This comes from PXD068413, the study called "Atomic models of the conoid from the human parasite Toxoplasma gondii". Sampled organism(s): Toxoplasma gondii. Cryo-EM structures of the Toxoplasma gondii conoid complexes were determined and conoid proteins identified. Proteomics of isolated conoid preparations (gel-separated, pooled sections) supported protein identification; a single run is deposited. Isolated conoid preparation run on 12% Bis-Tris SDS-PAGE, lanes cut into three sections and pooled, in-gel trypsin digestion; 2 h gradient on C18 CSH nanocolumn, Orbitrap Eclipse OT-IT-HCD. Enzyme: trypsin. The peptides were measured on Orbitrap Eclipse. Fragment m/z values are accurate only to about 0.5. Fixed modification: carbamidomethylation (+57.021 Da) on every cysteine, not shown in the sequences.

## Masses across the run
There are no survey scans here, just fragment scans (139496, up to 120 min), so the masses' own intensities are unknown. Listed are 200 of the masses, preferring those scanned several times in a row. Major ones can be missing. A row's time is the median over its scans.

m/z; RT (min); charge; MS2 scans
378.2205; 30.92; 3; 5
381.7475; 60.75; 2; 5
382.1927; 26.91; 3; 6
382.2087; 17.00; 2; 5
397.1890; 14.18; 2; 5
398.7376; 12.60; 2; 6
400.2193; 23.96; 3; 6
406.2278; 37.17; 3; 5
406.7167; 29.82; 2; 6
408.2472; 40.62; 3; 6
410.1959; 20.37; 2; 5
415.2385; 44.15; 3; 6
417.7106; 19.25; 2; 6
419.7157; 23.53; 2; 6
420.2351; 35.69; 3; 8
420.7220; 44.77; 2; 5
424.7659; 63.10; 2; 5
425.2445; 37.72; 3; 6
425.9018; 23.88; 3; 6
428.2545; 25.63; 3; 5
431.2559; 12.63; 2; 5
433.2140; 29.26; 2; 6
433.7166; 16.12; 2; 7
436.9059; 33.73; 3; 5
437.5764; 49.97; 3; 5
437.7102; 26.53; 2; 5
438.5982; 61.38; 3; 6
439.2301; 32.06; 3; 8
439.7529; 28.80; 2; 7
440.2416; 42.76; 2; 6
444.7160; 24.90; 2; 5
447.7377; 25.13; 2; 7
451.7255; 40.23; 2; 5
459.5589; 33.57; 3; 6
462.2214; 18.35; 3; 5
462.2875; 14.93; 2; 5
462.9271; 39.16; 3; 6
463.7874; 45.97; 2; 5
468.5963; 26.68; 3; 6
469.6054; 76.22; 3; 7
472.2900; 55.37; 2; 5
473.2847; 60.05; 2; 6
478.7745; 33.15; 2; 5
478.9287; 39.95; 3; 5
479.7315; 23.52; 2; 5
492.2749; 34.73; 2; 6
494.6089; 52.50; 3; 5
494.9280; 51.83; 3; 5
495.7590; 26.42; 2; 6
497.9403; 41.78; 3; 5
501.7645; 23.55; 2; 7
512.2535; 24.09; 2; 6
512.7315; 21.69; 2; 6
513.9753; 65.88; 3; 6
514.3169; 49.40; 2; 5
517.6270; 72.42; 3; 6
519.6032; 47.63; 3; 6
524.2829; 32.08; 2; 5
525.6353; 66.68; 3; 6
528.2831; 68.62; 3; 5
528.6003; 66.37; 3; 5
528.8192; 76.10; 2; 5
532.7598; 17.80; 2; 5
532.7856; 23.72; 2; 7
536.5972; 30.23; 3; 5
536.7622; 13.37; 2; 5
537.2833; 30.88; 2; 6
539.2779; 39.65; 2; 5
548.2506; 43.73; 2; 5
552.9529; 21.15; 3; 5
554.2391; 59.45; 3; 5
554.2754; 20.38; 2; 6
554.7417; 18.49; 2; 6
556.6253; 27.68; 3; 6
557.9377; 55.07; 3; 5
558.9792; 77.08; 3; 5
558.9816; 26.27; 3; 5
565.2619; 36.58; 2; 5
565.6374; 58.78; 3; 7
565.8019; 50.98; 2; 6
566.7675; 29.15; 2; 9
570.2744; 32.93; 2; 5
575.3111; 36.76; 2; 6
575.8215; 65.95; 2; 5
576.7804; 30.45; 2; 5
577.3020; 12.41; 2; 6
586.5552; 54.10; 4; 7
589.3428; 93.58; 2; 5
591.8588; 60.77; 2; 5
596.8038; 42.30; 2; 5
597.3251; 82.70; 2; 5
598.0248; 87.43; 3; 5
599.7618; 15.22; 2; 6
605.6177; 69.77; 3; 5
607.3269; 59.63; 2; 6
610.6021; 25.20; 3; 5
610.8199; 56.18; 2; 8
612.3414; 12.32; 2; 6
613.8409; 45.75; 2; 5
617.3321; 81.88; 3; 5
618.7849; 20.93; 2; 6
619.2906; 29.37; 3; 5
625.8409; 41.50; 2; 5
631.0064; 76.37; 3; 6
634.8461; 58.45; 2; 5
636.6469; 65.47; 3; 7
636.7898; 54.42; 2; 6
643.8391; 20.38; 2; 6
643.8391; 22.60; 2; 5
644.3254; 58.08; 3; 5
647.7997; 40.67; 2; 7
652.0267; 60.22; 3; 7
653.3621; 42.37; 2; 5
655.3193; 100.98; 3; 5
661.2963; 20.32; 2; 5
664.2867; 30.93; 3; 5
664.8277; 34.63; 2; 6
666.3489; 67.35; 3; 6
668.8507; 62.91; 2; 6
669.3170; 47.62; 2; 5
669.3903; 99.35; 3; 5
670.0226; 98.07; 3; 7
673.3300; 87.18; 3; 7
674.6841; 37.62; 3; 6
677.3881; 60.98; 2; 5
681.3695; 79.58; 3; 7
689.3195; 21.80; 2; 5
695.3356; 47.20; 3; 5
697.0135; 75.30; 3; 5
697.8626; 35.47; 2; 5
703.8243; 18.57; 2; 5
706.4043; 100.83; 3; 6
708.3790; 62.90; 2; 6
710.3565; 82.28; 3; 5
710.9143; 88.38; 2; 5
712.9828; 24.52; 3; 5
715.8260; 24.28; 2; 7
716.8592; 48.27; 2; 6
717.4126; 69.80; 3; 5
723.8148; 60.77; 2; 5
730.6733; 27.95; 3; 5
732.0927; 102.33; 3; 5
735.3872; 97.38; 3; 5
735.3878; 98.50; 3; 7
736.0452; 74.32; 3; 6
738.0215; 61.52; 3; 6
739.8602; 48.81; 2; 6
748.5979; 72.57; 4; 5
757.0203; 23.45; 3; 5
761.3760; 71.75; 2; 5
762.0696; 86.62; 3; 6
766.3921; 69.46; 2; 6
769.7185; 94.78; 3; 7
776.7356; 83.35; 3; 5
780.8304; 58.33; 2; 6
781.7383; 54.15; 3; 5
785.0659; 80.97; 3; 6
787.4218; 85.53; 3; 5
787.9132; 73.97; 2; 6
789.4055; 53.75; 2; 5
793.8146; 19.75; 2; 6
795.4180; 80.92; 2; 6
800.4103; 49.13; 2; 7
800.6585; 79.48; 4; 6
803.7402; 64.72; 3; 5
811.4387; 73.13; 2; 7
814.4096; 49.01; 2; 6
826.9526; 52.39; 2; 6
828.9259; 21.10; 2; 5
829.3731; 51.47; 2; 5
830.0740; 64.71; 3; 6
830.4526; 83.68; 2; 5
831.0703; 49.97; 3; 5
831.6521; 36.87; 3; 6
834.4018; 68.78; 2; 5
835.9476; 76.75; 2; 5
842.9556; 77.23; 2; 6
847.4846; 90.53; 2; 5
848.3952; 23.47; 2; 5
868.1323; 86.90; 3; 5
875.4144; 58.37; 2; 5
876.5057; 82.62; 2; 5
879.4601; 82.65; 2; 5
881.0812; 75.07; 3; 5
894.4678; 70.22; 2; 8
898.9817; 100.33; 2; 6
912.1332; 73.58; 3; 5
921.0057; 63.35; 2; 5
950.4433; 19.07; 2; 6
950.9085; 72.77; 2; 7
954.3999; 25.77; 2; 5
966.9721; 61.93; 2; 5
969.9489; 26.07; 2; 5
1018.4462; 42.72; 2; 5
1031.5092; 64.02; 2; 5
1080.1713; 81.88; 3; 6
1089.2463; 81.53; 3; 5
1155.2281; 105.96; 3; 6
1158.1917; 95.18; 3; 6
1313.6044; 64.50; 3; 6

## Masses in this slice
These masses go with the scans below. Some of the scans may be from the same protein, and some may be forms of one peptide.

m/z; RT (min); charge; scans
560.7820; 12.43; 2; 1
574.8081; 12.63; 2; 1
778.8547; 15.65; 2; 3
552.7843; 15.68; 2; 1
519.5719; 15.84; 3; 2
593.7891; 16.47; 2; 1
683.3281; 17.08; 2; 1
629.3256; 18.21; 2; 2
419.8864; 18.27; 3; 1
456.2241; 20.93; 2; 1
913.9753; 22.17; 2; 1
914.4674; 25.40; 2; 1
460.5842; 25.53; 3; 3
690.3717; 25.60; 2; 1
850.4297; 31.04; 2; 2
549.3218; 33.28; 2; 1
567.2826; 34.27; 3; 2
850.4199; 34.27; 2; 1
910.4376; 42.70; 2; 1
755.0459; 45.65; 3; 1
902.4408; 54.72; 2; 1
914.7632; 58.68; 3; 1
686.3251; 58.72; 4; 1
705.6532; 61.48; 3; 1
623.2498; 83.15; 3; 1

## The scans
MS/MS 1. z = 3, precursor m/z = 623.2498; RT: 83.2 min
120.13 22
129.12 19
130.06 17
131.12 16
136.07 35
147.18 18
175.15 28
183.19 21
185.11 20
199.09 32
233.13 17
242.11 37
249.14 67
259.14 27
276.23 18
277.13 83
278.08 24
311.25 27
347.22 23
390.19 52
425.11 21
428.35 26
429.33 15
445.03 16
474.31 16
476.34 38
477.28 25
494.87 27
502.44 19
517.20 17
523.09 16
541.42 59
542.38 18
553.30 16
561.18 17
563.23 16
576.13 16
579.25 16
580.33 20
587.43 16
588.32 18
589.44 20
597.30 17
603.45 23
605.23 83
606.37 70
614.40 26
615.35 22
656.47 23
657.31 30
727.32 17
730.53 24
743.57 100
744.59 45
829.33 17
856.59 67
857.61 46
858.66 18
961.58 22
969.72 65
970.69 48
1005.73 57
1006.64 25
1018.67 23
Leading candidate: unassigned

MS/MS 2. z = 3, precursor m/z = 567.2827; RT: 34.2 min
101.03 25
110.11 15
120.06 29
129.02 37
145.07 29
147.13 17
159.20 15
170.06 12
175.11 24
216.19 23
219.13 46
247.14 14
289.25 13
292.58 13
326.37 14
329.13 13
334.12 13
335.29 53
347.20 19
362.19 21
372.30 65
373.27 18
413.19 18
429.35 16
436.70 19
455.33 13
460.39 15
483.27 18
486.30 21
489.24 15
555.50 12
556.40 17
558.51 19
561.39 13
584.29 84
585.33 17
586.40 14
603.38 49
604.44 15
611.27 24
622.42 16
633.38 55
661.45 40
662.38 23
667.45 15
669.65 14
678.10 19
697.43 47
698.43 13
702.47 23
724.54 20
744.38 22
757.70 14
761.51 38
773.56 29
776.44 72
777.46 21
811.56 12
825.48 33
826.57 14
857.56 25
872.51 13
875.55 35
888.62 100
Leading candidate: AHVM(+15.99)EIQVN(+0.98)GGSIAEK [confident]
Peak assignments: 110.11 (imm. H); 147.13 (y1); 347.20 (y3); 455.33 (b4); 460.39 (y4); 561.39 (prec-H2O+++); 584.29 (b5); 585.33 (b5 iso1); 604.44 (y6); 661.45 (y7); 697.43 (b6); 698.43 (b6 iso1); 776.44 (y8); 825.48 (b7); 826.57 (b7 iso1); 875.55 (y9)

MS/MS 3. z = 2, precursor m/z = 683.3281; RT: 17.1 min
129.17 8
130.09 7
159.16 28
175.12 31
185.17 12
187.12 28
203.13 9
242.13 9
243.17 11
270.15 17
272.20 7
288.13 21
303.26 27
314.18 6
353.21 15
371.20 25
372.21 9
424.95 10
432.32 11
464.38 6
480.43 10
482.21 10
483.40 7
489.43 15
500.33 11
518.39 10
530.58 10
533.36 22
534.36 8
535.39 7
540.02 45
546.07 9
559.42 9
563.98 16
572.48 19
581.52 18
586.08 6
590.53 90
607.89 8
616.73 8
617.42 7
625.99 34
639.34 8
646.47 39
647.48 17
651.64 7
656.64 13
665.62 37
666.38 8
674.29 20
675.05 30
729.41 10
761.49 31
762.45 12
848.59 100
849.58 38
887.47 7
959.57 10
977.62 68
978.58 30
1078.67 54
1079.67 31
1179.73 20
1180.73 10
Leading candidate: N(+0.98)ATTESDLTEKR [confident]
Peak assignments: 159.16 (a2); 175.12 (y1); 187.12 (b2); 270.15 (b3-H2O); 288.13 (b3); 303.26 (y2); 371.20 (b4-H2O); 424.95 (y7++); 432.32 (y3); 489.43 (y8++); 500.33 (b5-H2O); 518.39 (b5); 533.36 (y4); 534.36 (y4 iso1); 540.02 (y9++); 581.52 (y10-H2O++); 590.53 (y10++); 625.99 (y11++); 646.47 (y5); 647.48 (y5 iso1); 674.29 (prec-H2O++); 761.49 (y6); 762.45 (y6 iso1); 848.59 (y7); 849.58 (y7 iso1); 959.57 (y8-H2O); 977.62 (y8); 978.58 (y8 iso1); 1078.67 (y9); 1079.67 (y9 iso1); 1179.73 (y10); 1180.73 (y10 iso1)

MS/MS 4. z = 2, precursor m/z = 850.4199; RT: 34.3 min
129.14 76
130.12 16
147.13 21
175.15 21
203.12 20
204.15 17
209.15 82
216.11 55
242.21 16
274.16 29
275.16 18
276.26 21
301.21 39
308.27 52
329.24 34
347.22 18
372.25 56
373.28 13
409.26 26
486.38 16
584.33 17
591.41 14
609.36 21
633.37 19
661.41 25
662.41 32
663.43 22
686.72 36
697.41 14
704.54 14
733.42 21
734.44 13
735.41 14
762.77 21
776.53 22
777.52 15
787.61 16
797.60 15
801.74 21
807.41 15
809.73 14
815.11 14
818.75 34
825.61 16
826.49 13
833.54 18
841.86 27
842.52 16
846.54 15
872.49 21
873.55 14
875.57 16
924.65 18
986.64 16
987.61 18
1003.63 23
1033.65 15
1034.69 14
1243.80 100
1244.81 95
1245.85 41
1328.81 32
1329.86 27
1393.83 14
The same neutral mass as scan 2, in a different charge state and at about the same time. Shared peaks include scan 2's b5, b6, b7, y1, y3, y7, y8 and y9.
Leading candidate: AHVM(+15.99)EIQVN(+0.98)GGSIAEK [probable]
Peak assignments: 129.14 (y1-H2O); 147.13 (y1); 209.15 (b2); 276.26 (y2); 308.27 (b3); 329.24 (y3-H2O); 347.22 (y3); 584.33 (b5); 661.41 (y7); 697.41 (b6); 776.53 (y8); 807.41 (b7-H2O); 815.11 (y15++); 825.61 (b7); 875.57 (y9); 924.65 (b8); 1003.63 (y10)

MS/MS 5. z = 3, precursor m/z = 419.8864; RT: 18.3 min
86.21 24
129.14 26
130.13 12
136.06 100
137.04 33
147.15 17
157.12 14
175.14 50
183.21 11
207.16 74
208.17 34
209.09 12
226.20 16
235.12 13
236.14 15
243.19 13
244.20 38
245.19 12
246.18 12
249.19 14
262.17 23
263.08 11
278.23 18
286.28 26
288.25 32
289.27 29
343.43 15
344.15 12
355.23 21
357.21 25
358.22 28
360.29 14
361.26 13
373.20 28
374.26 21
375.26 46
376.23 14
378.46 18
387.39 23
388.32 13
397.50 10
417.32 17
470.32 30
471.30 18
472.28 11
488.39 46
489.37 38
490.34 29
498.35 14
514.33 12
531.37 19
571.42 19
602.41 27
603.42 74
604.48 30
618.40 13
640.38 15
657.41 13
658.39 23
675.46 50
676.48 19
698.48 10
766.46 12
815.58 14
Leading candidate: DKEPIGSNEIR [confident]
Peak assignments: 86.21 (imm. L/I); 157.12 (y1-H2O); 175.14 (y1); 226.20 (b2-H2O); 244.20 (b2); 288.25 (y2); 355.23 (b3-H2O or b7-H2O++); 373.20 (b3); 417.32 (y3); 470.32 (b4); 514.33 (y4-NH3); 531.37 (y4); 618.40 (y5); 640.38 (b6); 675.46 (y6); 676.48 (y6 iso1)

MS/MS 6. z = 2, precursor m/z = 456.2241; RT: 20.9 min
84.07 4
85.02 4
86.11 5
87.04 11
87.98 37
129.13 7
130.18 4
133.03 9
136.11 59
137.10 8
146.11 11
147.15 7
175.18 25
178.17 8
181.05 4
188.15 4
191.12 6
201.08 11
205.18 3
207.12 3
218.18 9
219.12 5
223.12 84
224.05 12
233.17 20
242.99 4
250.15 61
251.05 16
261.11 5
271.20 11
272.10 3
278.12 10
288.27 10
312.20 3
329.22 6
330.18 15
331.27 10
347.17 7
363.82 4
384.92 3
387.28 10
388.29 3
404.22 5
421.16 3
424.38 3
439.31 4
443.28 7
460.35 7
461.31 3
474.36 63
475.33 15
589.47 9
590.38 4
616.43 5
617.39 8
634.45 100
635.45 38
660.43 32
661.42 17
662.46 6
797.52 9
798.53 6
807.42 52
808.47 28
Leading candidate: NYCSVIR [confident]
Peak assignments: 86.11 (imm. L/I); 87.04 (a1); 136.11 (imm. Y); 175.18 (y1); 250.15 (a2); 261.11 (b2-NH3); 271.20 (y2-NH3); 278.12 (b2); 288.27 (y2); 387.28 (y3); 388.29 (y3 iso1); 421.16 (b3-NH3); 474.36 (y4); 475.33 (y4 iso1); 616.43 (y5-H2O); 617.39 (y5-NH3); 634.45 (y5); 635.45 (y5 iso1); 797.52 (y6); 798.53 (y6 iso1)

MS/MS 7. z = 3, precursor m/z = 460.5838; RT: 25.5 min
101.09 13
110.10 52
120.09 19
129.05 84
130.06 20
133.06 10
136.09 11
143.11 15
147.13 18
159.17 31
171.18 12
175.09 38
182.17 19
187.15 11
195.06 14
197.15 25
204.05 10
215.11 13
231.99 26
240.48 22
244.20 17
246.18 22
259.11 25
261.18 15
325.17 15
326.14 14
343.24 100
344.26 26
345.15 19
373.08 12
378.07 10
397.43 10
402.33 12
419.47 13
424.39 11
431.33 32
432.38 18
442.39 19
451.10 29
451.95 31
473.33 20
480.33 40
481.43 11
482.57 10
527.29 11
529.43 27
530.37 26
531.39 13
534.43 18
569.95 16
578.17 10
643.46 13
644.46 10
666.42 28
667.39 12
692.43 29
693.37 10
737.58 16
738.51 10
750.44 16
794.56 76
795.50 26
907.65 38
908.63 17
Leading candidate: KIACIGAWHPAR [confident]
Peak assignments: 110.10 (imm. H); 159.17 (imm. W); 175.09 (y1); 246.18 (y2); 343.24 (y3); 451.10 (b8++); 473.33 (b4); 480.33 (y4); 481.43 (y4 iso1); 534.43 (y9++); 569.95 (y10++); 643.46 (b6); 666.42 (y5); 667.39 (y5 iso1); 737.58 (y6); 738.51 (y6 iso1); 794.56 (y7); 795.50 (y7 iso1); 907.65 (y8); 908.63 (y8 iso1)

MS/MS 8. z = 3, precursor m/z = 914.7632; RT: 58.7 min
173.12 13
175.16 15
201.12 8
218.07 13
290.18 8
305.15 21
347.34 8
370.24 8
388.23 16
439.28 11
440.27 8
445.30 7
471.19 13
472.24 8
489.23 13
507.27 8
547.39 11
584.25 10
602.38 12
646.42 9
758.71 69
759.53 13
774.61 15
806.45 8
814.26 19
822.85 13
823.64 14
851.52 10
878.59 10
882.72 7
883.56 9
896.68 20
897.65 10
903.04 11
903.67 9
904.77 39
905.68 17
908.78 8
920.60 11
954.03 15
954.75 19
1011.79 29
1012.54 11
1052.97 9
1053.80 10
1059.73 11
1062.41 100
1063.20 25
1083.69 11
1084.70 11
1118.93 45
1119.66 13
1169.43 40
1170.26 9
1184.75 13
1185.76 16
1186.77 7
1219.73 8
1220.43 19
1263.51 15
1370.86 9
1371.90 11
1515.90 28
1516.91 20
Leading candidate: CGSTTITDVYEPTEEGLDKVKEDR [confident]
Peak assignments: 175.16 (y1); 218.07 (b2); 290.18 (y2); 305.15 (b3); 445.30 (y7++); 489.23 (b5-H2O); 507.27 (b5); 547.39 (y4); 602.38 (b6-H2O); 646.42 (y5); 758.71 (y13++); 774.61 (y6); 822.85 (y14++); 904.77 (y15++); 908.78 (prec-H2O+++); 954.03 (y16++); 1011.79 (y17++); 1059.73 (y9); 1062.41 (y18++); 1118.93 (y19++); 1169.43 (y20++); 1219.73 (y21++); 1263.51 (y22++); 1515.90 (y13); 1516.91 (y13 iso1)

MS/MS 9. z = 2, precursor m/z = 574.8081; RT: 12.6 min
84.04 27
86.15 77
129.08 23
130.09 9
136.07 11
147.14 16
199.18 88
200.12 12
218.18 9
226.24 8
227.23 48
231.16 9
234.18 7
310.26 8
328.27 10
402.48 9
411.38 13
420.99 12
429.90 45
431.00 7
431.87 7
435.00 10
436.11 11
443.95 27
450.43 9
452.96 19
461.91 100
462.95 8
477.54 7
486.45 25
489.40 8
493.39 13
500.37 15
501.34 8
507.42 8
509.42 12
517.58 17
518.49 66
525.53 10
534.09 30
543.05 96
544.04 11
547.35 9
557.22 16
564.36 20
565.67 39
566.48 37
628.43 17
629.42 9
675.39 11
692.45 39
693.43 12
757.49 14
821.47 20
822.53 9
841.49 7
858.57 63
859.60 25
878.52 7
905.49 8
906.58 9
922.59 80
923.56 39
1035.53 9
Leading candidate: LLTEQNM(+15.99)RK [probable]
Peak assignments: 129.08 (y1-H2O); 147.14 (y1); 199.18 (a2); 227.23 (b2); 310.26 (b3-H2O); 328.27 (b3); 411.38 (y6++); 450.43 (y3); 461.91 (y7++); 518.49 (y8++); 547.35 (y4-NH3); 564.36 (y4); 565.67 (prec-H2O++); 675.39 (y5-NH3); 692.45 (y5); 693.43 (y5 iso1); 821.47 (y6); 822.53 (y6 iso1); 905.49 (y7-NH3); 922.59 (y7); 923.56 (y7 iso1); 1035.53 (y8)

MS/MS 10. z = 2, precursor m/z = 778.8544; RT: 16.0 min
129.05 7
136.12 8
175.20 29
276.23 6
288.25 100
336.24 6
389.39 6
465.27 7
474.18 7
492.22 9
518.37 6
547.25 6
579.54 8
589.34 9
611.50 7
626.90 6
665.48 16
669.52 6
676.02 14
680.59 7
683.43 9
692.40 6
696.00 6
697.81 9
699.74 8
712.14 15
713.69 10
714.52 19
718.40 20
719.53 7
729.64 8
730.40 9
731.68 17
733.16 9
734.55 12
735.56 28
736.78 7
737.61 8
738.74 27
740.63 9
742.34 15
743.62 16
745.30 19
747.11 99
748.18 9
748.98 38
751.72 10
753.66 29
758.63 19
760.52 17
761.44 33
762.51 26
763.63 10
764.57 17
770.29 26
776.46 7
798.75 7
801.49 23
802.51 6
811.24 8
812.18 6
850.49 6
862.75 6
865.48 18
Leading candidate: YGDNNKM(+15.99)EAELTR [probable]
Peak assignments: 175.20 (y1); 276.23 (y2); 336.24 (b3); 389.39 (y3); 518.37 (y4); 547.25 (b5-NH3); 589.34 (y5); 611.50 (y10++); 692.40 (b6); 718.40 (y6); 719.53 (y6 iso1); 865.48 (y7)

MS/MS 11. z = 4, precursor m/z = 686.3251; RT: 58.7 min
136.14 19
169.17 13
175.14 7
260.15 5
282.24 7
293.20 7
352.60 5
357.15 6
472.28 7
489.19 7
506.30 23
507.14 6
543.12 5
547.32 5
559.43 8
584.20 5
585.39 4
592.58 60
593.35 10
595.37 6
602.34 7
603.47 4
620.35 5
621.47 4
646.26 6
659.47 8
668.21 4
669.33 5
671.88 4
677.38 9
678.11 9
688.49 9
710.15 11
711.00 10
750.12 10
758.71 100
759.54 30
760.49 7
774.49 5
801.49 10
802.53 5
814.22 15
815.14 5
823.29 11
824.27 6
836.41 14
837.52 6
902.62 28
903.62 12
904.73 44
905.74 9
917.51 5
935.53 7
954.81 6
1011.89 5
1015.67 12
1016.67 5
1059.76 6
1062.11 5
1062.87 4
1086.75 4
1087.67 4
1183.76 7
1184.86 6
Same neutral mass as scan 8, at another charge and at about the same time. The peaks in common include scan 8's y4, y5, y6, y9, y13++, y14++, y15++ and y18++.
Leading candidate: CGSTTITDVYEPTEEGLDKVKEDR [confident]
Peak assignments: 136.14 (imm. Y); 175.14 (y1); 489.19 (b5-H2O); 506.30 (y13+++); 547.32 (y4); 602.34 (b6-H2O); 620.35 (b6); 646.26 (y5); 659.47 (y11++); 710.15 (y12++); 758.71 (y13++); 774.49 (y6); 814.22 (y14-H2O++ or y14-NH3++); 823.29 (y14++); 836.41 (b8); 837.52 (b8 iso1); 904.73 (y15++); 935.53 (b9); 1059.76 (y9); 1062.11 (y18++)

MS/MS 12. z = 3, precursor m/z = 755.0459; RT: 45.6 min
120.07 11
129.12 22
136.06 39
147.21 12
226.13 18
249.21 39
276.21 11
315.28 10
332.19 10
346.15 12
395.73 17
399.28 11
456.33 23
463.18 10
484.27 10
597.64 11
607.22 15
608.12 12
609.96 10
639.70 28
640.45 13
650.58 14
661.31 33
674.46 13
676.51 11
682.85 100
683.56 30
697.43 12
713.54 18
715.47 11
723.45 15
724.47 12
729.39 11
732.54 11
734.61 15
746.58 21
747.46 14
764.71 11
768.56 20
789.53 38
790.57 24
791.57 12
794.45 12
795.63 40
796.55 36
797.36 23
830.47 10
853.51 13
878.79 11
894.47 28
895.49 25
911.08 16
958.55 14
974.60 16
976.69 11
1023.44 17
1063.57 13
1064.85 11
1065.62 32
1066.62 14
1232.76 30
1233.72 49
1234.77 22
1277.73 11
Leading candidate: AFPKDDPSKPPHLTAFM(+15.99)GYK [probable]
Peak assignments: 120.07 (imm. F); 129.12 (y1-H2O); 136.06 (imm. Y); 147.21 (y1); 639.70 (y11++); 661.31 (y5); 674.46 (b6); 732.54 (y6); 795.63 (y14++); 974.60 (y17++); 1023.44 (y18++); 1065.62 (b10-H2O or y9-H2O); 1277.73 (y11)

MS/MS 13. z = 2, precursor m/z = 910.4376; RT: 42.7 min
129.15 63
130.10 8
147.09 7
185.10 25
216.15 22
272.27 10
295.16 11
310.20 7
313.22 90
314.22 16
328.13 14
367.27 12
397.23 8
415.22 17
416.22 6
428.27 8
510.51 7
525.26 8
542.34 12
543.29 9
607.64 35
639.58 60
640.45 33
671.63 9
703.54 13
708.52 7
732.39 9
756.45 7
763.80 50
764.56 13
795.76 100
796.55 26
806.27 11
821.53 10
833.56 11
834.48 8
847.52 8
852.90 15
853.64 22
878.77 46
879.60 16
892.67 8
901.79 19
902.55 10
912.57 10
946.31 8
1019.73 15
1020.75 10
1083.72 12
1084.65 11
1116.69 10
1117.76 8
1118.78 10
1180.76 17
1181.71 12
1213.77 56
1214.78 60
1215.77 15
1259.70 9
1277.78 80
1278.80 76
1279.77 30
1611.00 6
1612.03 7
Relative to scan 12, the neutral mass is about 443.26 Da lighter. Recurring here: scan 12's y1, y6, y11, y11++ and y14++.
Leading candidate: DDPSKPPHLTAFM(+15.99)GYK [confident]
Peak assignments: 129.15 (y1-H2O); 147.09 (y1); 328.13 (b3); 367.27 (y3); 397.23 (b4-H2O); 415.22 (b4); 416.22 (b4 iso1); 525.26 (b5-H2O); 542.34 (y9++); 639.58 (y11++); 703.54 (y12++); 732.39 (y6); 795.76 (y14++); 833.56 (y7); 852.90 (y15++); 901.79 (prec-H2O++); 1083.72 (y9); 1180.76 (y10); 1181.71 (y10 iso1); 1259.70 (y11-H2O); 1277.78 (y11); 1278.80 (y11 iso1)

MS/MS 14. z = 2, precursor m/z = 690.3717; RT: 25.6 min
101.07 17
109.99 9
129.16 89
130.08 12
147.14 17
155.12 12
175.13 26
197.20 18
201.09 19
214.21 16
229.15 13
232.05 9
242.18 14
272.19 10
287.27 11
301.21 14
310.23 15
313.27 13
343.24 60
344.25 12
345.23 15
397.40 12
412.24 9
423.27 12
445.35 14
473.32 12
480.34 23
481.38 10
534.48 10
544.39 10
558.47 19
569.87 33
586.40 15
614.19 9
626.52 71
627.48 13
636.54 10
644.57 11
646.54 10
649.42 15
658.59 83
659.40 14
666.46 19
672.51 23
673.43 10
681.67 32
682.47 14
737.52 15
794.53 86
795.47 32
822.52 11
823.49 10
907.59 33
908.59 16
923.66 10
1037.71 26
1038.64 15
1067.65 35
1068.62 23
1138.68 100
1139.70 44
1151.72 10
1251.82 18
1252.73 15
Same neutral mass as scan 7, at another charge and at about the same time. Shared peaks include scan 7's y3, y4, y5, y6, y7, y8, y9++ and y10++.
Leading candidate: KIACIGAWHPAR [confident]
Peak assignments: 175.13 (y1); 214.21 (a2); 242.18 (b2); 313.27 (b3); 343.24 (y3); 445.35 (a4); 473.32 (b4); 480.34 (y4); 534.48 (y9++); 558.47 (a5); 569.87 (y10++); 586.40 (b5); 626.52 (y11++); 649.42 (y5-NH3); 666.46 (y5); 681.67 (prec-H2O++); 737.52 (y6); 794.53 (y7); 795.47 (y7 iso1); 907.59 (y8); 908.59 (y8 iso1); 1037.71 (b9); 1038.64 (b9 iso1); 1067.65 (y9); 1068.62 (y9 iso1); 1138.68 (y10); 1139.70 (y10 iso1); 1251.82 (y11); 1252.73 (y11 iso1)

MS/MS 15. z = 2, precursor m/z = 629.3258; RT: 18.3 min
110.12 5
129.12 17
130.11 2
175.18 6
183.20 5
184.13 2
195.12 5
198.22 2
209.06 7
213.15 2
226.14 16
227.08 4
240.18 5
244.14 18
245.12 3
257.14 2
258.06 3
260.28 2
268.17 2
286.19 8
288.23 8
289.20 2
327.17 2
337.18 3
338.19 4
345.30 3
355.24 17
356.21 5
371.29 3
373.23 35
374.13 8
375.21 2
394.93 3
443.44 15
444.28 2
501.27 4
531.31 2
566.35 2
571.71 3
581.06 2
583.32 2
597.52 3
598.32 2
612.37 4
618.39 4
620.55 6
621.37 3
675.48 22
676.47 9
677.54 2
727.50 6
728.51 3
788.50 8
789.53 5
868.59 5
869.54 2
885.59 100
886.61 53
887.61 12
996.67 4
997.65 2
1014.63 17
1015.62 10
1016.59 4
Same neutral mass as scan 5, in a different charge state and at about the same time. Shared peaks include that scan's b2, b3, y1, y2, y4, y5 and y6.
Leading candidate: DKEPIGSNEIR [confident]
Peak assignments: 175.18 (y1); 226.14 (b2-H2O); 244.14 (b2); 288.23 (y2); 345.30 (a3); 355.24 (b3-H2O); 373.23 (b3); 374.13 (b3 iso1); 394.93 (y7++); 443.44 (y8++); 531.31 (y4); 566.35 (b5-NH3); 583.32 (b5); 612.37 (a6); 618.39 (y5); 675.48 (y6); 676.47 (y6 iso1); 727.50 (b7); 728.51 (b7 iso1); 788.50 (y7); 868.59 (y8-NH3); 869.54 (y8-NH3 iso1); 885.59 (y8); 886.61 (y8 iso1); 996.67 (y9-H2O); 1014.63 (y9); 1015.62 (y9 iso1)

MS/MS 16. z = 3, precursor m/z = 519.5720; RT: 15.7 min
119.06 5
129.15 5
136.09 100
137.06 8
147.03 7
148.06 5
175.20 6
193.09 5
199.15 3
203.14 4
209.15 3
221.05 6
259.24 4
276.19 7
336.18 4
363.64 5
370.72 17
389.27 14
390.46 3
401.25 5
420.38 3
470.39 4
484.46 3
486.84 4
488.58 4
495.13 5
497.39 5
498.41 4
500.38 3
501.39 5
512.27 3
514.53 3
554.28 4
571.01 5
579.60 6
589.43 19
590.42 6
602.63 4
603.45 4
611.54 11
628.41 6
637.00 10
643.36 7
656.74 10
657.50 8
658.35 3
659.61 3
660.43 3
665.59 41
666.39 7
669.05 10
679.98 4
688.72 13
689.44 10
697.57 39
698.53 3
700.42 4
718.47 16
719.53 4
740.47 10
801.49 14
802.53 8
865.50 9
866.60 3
Same neutral mass as scan 10, at another charge and at about the same time. The peaks in common include that scan's b3, y1, y2, y3, y5, y6, y7 and y10++.
Leading candidate: YGDNNKM(+15.99)EAELTR [confident]
Peak assignments: 136.09 (imm. Y); 175.20 (y1); 203.14 (b2-H2O); 221.05 (b2); 259.24 (y2-NH3); 276.19 (y2); 336.18 (b3); 389.27 (y3); 390.46 (y3 iso1); 497.39 (y8++); 500.38 (y4-H2O); 554.28 (y9++); 589.43 (y5); 590.42 (y5 iso1); 611.54 (y10++); 669.05 (y11++); 697.57 (y12++); 718.47 (y6); 719.53 (y6 iso1); 865.50 (y7); 866.60 (y7 iso1)

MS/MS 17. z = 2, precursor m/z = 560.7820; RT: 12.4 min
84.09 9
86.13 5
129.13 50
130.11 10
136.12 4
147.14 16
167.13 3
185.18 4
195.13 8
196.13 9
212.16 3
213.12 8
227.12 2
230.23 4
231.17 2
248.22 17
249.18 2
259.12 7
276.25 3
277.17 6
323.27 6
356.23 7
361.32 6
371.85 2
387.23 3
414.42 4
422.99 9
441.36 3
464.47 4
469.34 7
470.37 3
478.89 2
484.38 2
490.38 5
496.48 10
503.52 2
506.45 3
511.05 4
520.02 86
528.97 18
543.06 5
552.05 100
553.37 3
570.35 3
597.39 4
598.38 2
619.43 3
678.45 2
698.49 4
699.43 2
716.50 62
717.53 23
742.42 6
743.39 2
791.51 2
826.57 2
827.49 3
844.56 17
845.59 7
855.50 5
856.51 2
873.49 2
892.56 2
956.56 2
Leading candidate: EM(+15.99)KPEEITK [confident]
Peak assignments: 86.13 (imm. L/I); 129.13 (y1-H2O); 147.14 (y1); 230.23 (y2-H2O); 248.22 (y2); 259.12 (b2-H2O); 277.17 (b2); 361.32 (y3); 387.23 (b3-H2O); 422.99 (y7++); 484.38 (b4-H2O); 490.38 (y4); 496.48 (y8++); 552.05 (prec-H2O++); 619.43 (y5); 698.49 (y6-H2O); 716.50 (y6); 717.53 (y6 iso1); 742.42 (b6-H2O); 826.57 (y7-H2O); 827.49 (y7-NH3); 844.56 (y7); 845.59 (y7 iso1); 855.50 (b7-H2O); 873.49 (b7); 956.56 (b8-H2O)

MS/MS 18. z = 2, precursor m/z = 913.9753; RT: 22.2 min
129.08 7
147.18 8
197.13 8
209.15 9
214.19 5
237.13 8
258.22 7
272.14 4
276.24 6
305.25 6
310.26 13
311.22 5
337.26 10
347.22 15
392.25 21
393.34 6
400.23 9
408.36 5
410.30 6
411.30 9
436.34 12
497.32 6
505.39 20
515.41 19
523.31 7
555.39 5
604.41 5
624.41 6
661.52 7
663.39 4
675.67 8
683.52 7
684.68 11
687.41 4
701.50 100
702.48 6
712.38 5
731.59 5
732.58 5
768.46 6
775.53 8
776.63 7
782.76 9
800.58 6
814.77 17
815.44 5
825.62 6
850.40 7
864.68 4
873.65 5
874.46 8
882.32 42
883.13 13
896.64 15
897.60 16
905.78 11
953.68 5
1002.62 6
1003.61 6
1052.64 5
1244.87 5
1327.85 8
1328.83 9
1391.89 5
Relative to scan 2, this peptide measures about 127.11 Da heavier. The peaks in common include that scan's y1, y3, y6 and y7. Shifted by that mass: that scan's y9 to 1002.62 (y10 here).
Leading candidate: KAHVM(+15.99)EIQVNGGSIAEK [confident]
Peak assignments: 129.08 (y1-H2O); 147.18 (y1); 258.22 (y2-H2O); 276.24 (y2); 337.26 (b3); 347.22 (y3); 408.36 (a4); 436.34 (b4); 555.39 (a5); 604.41 (y6); 661.52 (y7); 684.68 (b13++); 687.41 (y13-H2O++); 712.38 (b6); 775.53 (y8); 814.77 (y15++); 825.62 (b7); 874.46 (y9); 905.78 (prec-NH3++); 953.68 (b8); 1002.62 (y10); 1052.64 (b9); 1391.89 (y13)

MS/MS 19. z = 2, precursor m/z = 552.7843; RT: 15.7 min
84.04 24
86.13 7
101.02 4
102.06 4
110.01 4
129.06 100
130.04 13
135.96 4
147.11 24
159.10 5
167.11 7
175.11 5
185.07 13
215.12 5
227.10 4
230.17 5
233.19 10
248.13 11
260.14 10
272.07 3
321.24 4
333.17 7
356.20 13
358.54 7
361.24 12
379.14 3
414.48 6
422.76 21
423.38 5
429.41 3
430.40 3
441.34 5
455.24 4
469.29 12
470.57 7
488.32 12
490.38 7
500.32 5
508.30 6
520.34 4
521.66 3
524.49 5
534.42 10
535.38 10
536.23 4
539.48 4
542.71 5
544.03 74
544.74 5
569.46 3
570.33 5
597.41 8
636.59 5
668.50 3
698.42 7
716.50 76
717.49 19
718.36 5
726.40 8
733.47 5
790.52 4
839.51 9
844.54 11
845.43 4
Relative to scan 17, this peptide measures about 16.00 Da lighter. Recurring here: that scan's y1, y2, y4, y6, y7 and y7++. Moved by the same mass, divided by the ion's charge: scan 17's y8++ to 488.32.
Leading candidate: EMKPEEITK [confident]
Peak assignments: 86.13 (imm. L/I); 129.06 (y1-H2O); 147.11 (y1); 230.17 (y2-H2O); 233.19 (a2); 248.13 (y2); 361.24 (y3 or a3); 422.76 (y7++); 469.29 (b4-NH3); 488.32 (y8++); 490.38 (y4); 544.03 (prec-H2O++); 698.42 (y6-H2O); 716.50 (y6); 717.49 (y6 iso1); 726.40 (b6-H2O); 839.51 (b7-H2O); 844.54 (y7); 845.43 (y7 iso1)

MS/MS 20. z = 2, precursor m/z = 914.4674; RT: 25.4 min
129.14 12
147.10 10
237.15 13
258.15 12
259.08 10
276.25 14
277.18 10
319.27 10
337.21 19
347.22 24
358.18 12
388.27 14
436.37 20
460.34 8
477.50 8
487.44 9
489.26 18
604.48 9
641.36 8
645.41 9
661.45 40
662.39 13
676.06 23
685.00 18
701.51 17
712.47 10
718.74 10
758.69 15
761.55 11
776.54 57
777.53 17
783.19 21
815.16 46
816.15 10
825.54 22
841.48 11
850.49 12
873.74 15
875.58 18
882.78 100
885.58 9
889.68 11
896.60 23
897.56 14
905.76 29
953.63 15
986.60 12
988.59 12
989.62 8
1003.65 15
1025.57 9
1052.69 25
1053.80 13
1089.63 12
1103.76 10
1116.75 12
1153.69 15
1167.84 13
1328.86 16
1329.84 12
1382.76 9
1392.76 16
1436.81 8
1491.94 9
Relative to scan 18, the neutral mass is about 0.98 Da heavier. Shared peaks include scan 18's b8, b9, y1, y2, y3, y6, y7 and y15++.
Leading candidate: KAHVM(+15.99)EIQVN(+0.98)GGSIAEK [probable]
Peak assignments: 129.14 (y1-H2O); 147.10 (y1); 276.25 (y2); 319.27 (b3-H2O); 337.21 (b3); 347.22 (y3); 436.37 (b4); 460.34 (y4); 477.50 (b8++); 604.48 (y6); 661.45 (y7); 662.39 (y7 iso1); 712.47 (b6); 776.54 (y8); 777.53 (y8 iso1); 815.16 (y15++); 825.54 (b7); 841.48 (b16++ or y16-H2O++); 850.49 (y16++); 875.58 (y9); 905.76 (prec-H2O++); 953.63 (b8); 986.60 (y10-NH3); 1003.65 (y10); 1052.69 (b9); 1053.80 (b9 iso1); 1116.75 (y11); 1392.76 (y13); 1491.94 (y14)

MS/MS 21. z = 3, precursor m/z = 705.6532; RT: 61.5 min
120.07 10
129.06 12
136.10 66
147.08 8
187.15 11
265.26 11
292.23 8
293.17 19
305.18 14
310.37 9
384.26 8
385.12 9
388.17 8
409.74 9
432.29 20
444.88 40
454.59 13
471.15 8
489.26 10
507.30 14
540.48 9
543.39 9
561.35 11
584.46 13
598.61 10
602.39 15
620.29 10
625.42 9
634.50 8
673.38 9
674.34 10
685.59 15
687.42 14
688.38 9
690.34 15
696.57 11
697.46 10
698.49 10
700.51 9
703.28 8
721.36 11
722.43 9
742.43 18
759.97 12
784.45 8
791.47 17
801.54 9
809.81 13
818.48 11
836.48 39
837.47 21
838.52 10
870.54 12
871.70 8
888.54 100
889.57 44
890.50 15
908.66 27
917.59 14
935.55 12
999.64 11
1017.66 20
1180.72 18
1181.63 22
Against scan 8, the neutral mass is about 627.33 Da lighter. Recurring here: that scan's b3 and b5. Moved by the same mass, divided by the ion's charge: scan 8's y6 to 147.08 (y1 here), y9 to 432.29 (y4 here), y13 to 888.54 (y8 here), y13++ to 444.88 (y8++ here).
Leading candidate: CGSTTITDVYEPTEEGLDK [confident]
Peak assignments: 136.10 (imm. Y); 147.08 (y1); 305.18 (b3); 388.17 (b4-H2O); 432.29 (y4); 444.88 (y8++); 489.26 (b5-H2O); 507.30 (b5); 543.39 (y5-H2O); 561.35 (y5); 602.39 (b6-H2O); 620.29 (b6); 673.38 (y6-NH3); 690.34 (y6); 721.36 (b7); 791.47 (y7); 836.48 (b8); 837.47 (b8 iso1); 870.54 (y8-H2O); 871.70 (y8-H2O iso1); 888.54 (y8); 889.57 (y8 iso1); 935.55 (b9); 1017.66 (y9); 1180.72 (y10)

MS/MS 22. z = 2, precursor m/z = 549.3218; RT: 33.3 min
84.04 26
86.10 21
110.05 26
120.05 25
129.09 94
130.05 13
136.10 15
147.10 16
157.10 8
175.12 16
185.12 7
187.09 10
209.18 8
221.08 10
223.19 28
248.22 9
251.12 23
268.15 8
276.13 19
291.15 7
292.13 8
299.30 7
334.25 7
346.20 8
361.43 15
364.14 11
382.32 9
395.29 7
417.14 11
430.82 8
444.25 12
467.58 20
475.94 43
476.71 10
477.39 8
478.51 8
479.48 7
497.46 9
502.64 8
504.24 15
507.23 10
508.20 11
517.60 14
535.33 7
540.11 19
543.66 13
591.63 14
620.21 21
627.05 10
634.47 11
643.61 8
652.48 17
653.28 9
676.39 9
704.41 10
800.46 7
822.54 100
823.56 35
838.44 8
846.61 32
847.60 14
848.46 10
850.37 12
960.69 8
Leading candidate: FKGLYQITK [probable]
Peak assignments: 86.10 (imm. L/I); 129.09 (y1-H2O); 136.10 (imm. Y); 147.10 (y1); 248.22 (y2 or a2); 276.13 (b2); 361.43 (y3); 475.94 (y8++); 652.48 (y5); 822.54 (y7); 823.56 (y7 iso1); 850.37 (b7)

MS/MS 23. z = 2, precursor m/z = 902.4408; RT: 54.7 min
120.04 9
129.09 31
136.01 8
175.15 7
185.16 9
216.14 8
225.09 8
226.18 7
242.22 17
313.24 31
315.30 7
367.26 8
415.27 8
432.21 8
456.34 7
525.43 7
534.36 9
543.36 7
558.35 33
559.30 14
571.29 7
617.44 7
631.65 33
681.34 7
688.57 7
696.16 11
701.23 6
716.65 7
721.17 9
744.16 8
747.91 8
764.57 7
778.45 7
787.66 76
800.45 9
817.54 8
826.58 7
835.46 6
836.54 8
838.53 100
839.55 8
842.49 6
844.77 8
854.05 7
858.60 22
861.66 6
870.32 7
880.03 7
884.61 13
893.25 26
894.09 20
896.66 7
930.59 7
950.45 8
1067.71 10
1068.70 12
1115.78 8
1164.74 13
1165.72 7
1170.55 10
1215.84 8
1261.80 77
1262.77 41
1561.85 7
Compared with scan 13, the neutral mass is about 15.99 Da lighter. The peaks in common include that scan's b4 and y3. Moved by the same mass, divided by the ion's charge: scan 13's y6 to 716.65, y7 to 817.54, y9 to 1067.71, y9++ to 534.36, y10 to 1164.74.
Leading candidate: DDPSKPPHLTAFMGYK [confident]
Peak assignments: 120.04 (imm. F); 129.09 (y1-H2O); 136.01 (imm. Y); 367.26 (y3); 415.27 (b4); 525.43 (b5-H2O); 534.36 (y9++); 543.36 (b5); 631.65 (y11++); 716.65 (y6); 787.66 (y14++); 800.45 (y7-NH3); 817.54 (y7); 930.59 (y8); 1067.71 (y9); 1164.74 (y10); 1165.72 (y10 iso1); 1261.80 (y11); 1262.77 (y11 iso1)

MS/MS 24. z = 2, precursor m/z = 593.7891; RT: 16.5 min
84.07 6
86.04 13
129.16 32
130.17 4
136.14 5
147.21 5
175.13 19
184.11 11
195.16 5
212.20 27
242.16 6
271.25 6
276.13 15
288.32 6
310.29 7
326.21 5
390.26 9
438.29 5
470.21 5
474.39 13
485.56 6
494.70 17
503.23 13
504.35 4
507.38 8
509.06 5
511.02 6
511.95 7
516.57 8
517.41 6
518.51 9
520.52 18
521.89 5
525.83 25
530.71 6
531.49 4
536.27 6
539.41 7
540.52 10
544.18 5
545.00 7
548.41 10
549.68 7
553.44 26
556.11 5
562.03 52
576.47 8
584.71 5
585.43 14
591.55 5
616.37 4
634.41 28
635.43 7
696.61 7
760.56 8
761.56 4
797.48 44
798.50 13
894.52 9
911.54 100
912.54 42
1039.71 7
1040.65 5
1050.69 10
Against scan 6, the neutral mass is about 275.13 Da heavier. Shared peaks include scan 6's y1, y2, y4, y5 and y6. Moved by the same mass: that scan's b2 to 553.44 (b4 here).
Leading candidate: M(+15.99)KNYCSVIR [confident]
Peak assignments: 86.04 (imm. L/I); 136.14 (imm. Y); 175.13 (y1); 271.25 (y2-NH3); 276.13 (b2); 288.32 (y2); 390.26 (b3); 474.39 (y4); 520.52 (y8++); 536.27 (b4-NH3); 553.44 (b4); 616.37 (y5-H2O); 634.41 (y5); 635.43 (y5 iso1); 797.48 (y6); 798.50 (y6 iso1); 894.52 (y7-NH3); 911.54 (y7); 912.54 (y7 iso1); 1039.71 (y8); 1040.65 (y8 iso1)

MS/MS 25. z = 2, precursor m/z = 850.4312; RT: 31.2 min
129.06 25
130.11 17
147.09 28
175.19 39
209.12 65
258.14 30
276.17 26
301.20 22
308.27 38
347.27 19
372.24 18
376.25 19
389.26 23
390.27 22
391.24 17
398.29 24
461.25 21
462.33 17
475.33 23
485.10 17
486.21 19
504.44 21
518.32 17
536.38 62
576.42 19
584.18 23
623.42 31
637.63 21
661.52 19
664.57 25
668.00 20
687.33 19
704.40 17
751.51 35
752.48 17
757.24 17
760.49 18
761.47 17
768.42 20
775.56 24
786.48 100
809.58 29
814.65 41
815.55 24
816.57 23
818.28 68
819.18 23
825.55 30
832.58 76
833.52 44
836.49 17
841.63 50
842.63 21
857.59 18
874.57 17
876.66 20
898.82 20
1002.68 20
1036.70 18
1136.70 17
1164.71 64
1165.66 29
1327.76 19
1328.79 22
Leading candidate: AHVM(+15.99)EIQVNGGSIAEK selected as M+1 [confident]
Peak assignments: 129.06 (y1-H2O); 147.09 (y1); 209.12 (b2); 258.14 (y2-H2O); 276.17 (y2); 308.27 (b3); 347.27 (y3); 584.18 (b5); 661.52 (y7); 775.56 (y8); 814.65 (y15++); 825.55 (b7); 874.57 (y9); 1002.68 (y10)

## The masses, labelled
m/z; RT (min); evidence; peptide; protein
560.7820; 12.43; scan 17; EM(+15.99)KPEEITK; Alba 1 (S8GTT2)
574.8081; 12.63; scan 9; LLTEQNM(+15.99)RK; Alba 1 (S8GTT2)
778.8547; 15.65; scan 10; YGDNNKM(+15.99)EAELTR; RPL3
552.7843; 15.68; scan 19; EMKPEEITK; Alba 1 (S8GTT2)
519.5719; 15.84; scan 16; YGDNNKM(+15.99)EAELTR; RPL3
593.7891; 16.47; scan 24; M(+15.99)KNYCSVIR; RPL3
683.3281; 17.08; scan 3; N(+0.98)ATTESDLTEKR; RPL3
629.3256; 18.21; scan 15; DKEPIGSNEIR; Alba 1 (S8GTT2)
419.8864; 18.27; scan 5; DKEPIGSNEIR; Alba 1 (S8GTT2)
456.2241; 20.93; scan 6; NYCSVIR; RPL3
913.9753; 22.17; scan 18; KAHVM(+15.99)EIQVNGGSIAEK; RPL3
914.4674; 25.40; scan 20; KAHVM(+15.99)EIQVN(+0.98)GGSIAEK; RPL3
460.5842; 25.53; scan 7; KIACIGAWHPAR; RPL3
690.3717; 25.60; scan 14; KIACIGAWHPAR; RPL3
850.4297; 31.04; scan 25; AHVM(+15.99)EIQVNGGSIAEK selected as M+1; RPL3
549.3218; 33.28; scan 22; FKGLYQITK; Alba 1 (S8GTT2)
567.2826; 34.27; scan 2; AHVM(+15.99)EIQVN(+0.98)GGSIAEK; RPL3
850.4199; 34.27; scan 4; AHVM(+15.99)EIQVN(+0.98)GGSIAEK; RPL3
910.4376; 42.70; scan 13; DDPSKPPHLTAFM(+15.99)GYK; RPL3
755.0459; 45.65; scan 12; AFPKDDPSKPPHLTAFM(+15.99)GYK; RPL3
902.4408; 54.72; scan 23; DDPSKPPHLTAFMGYK; RPL3
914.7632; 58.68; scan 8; CGSTTITDVYEPTEEGLDKVKEDR; Alba 1 (S8GTT2)
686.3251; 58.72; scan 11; CGSTTITDVYEPTEEGLDKVKEDR; Alba 1 (S8GTT2)
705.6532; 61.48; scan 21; CGSTTITDVYEPTEEGLDK; Alba 1 (S8GTT2)
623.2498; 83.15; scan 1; not assigned; -

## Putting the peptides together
- Scans 2, 3, 4, 6, 7, 10, 12, 13, 14, 16, 18, 20, 23, 24 and 25: 9 peptides of Ribosomal protein RPL3 (RPL3, A0A125YQV2). These scans cover residues 31-50, 137-158, 174-190, 247-258 and 292-303 of its 389 residues.
- Scans 5, 8, 9, 11, 15, 17, 19, 21 and 22: 6 peptides of Alba 1 (TGME49_221380, S8GTT2). These scans cover residues 10-20, 37-45, 69-101 and 133-141 of its 247 residues.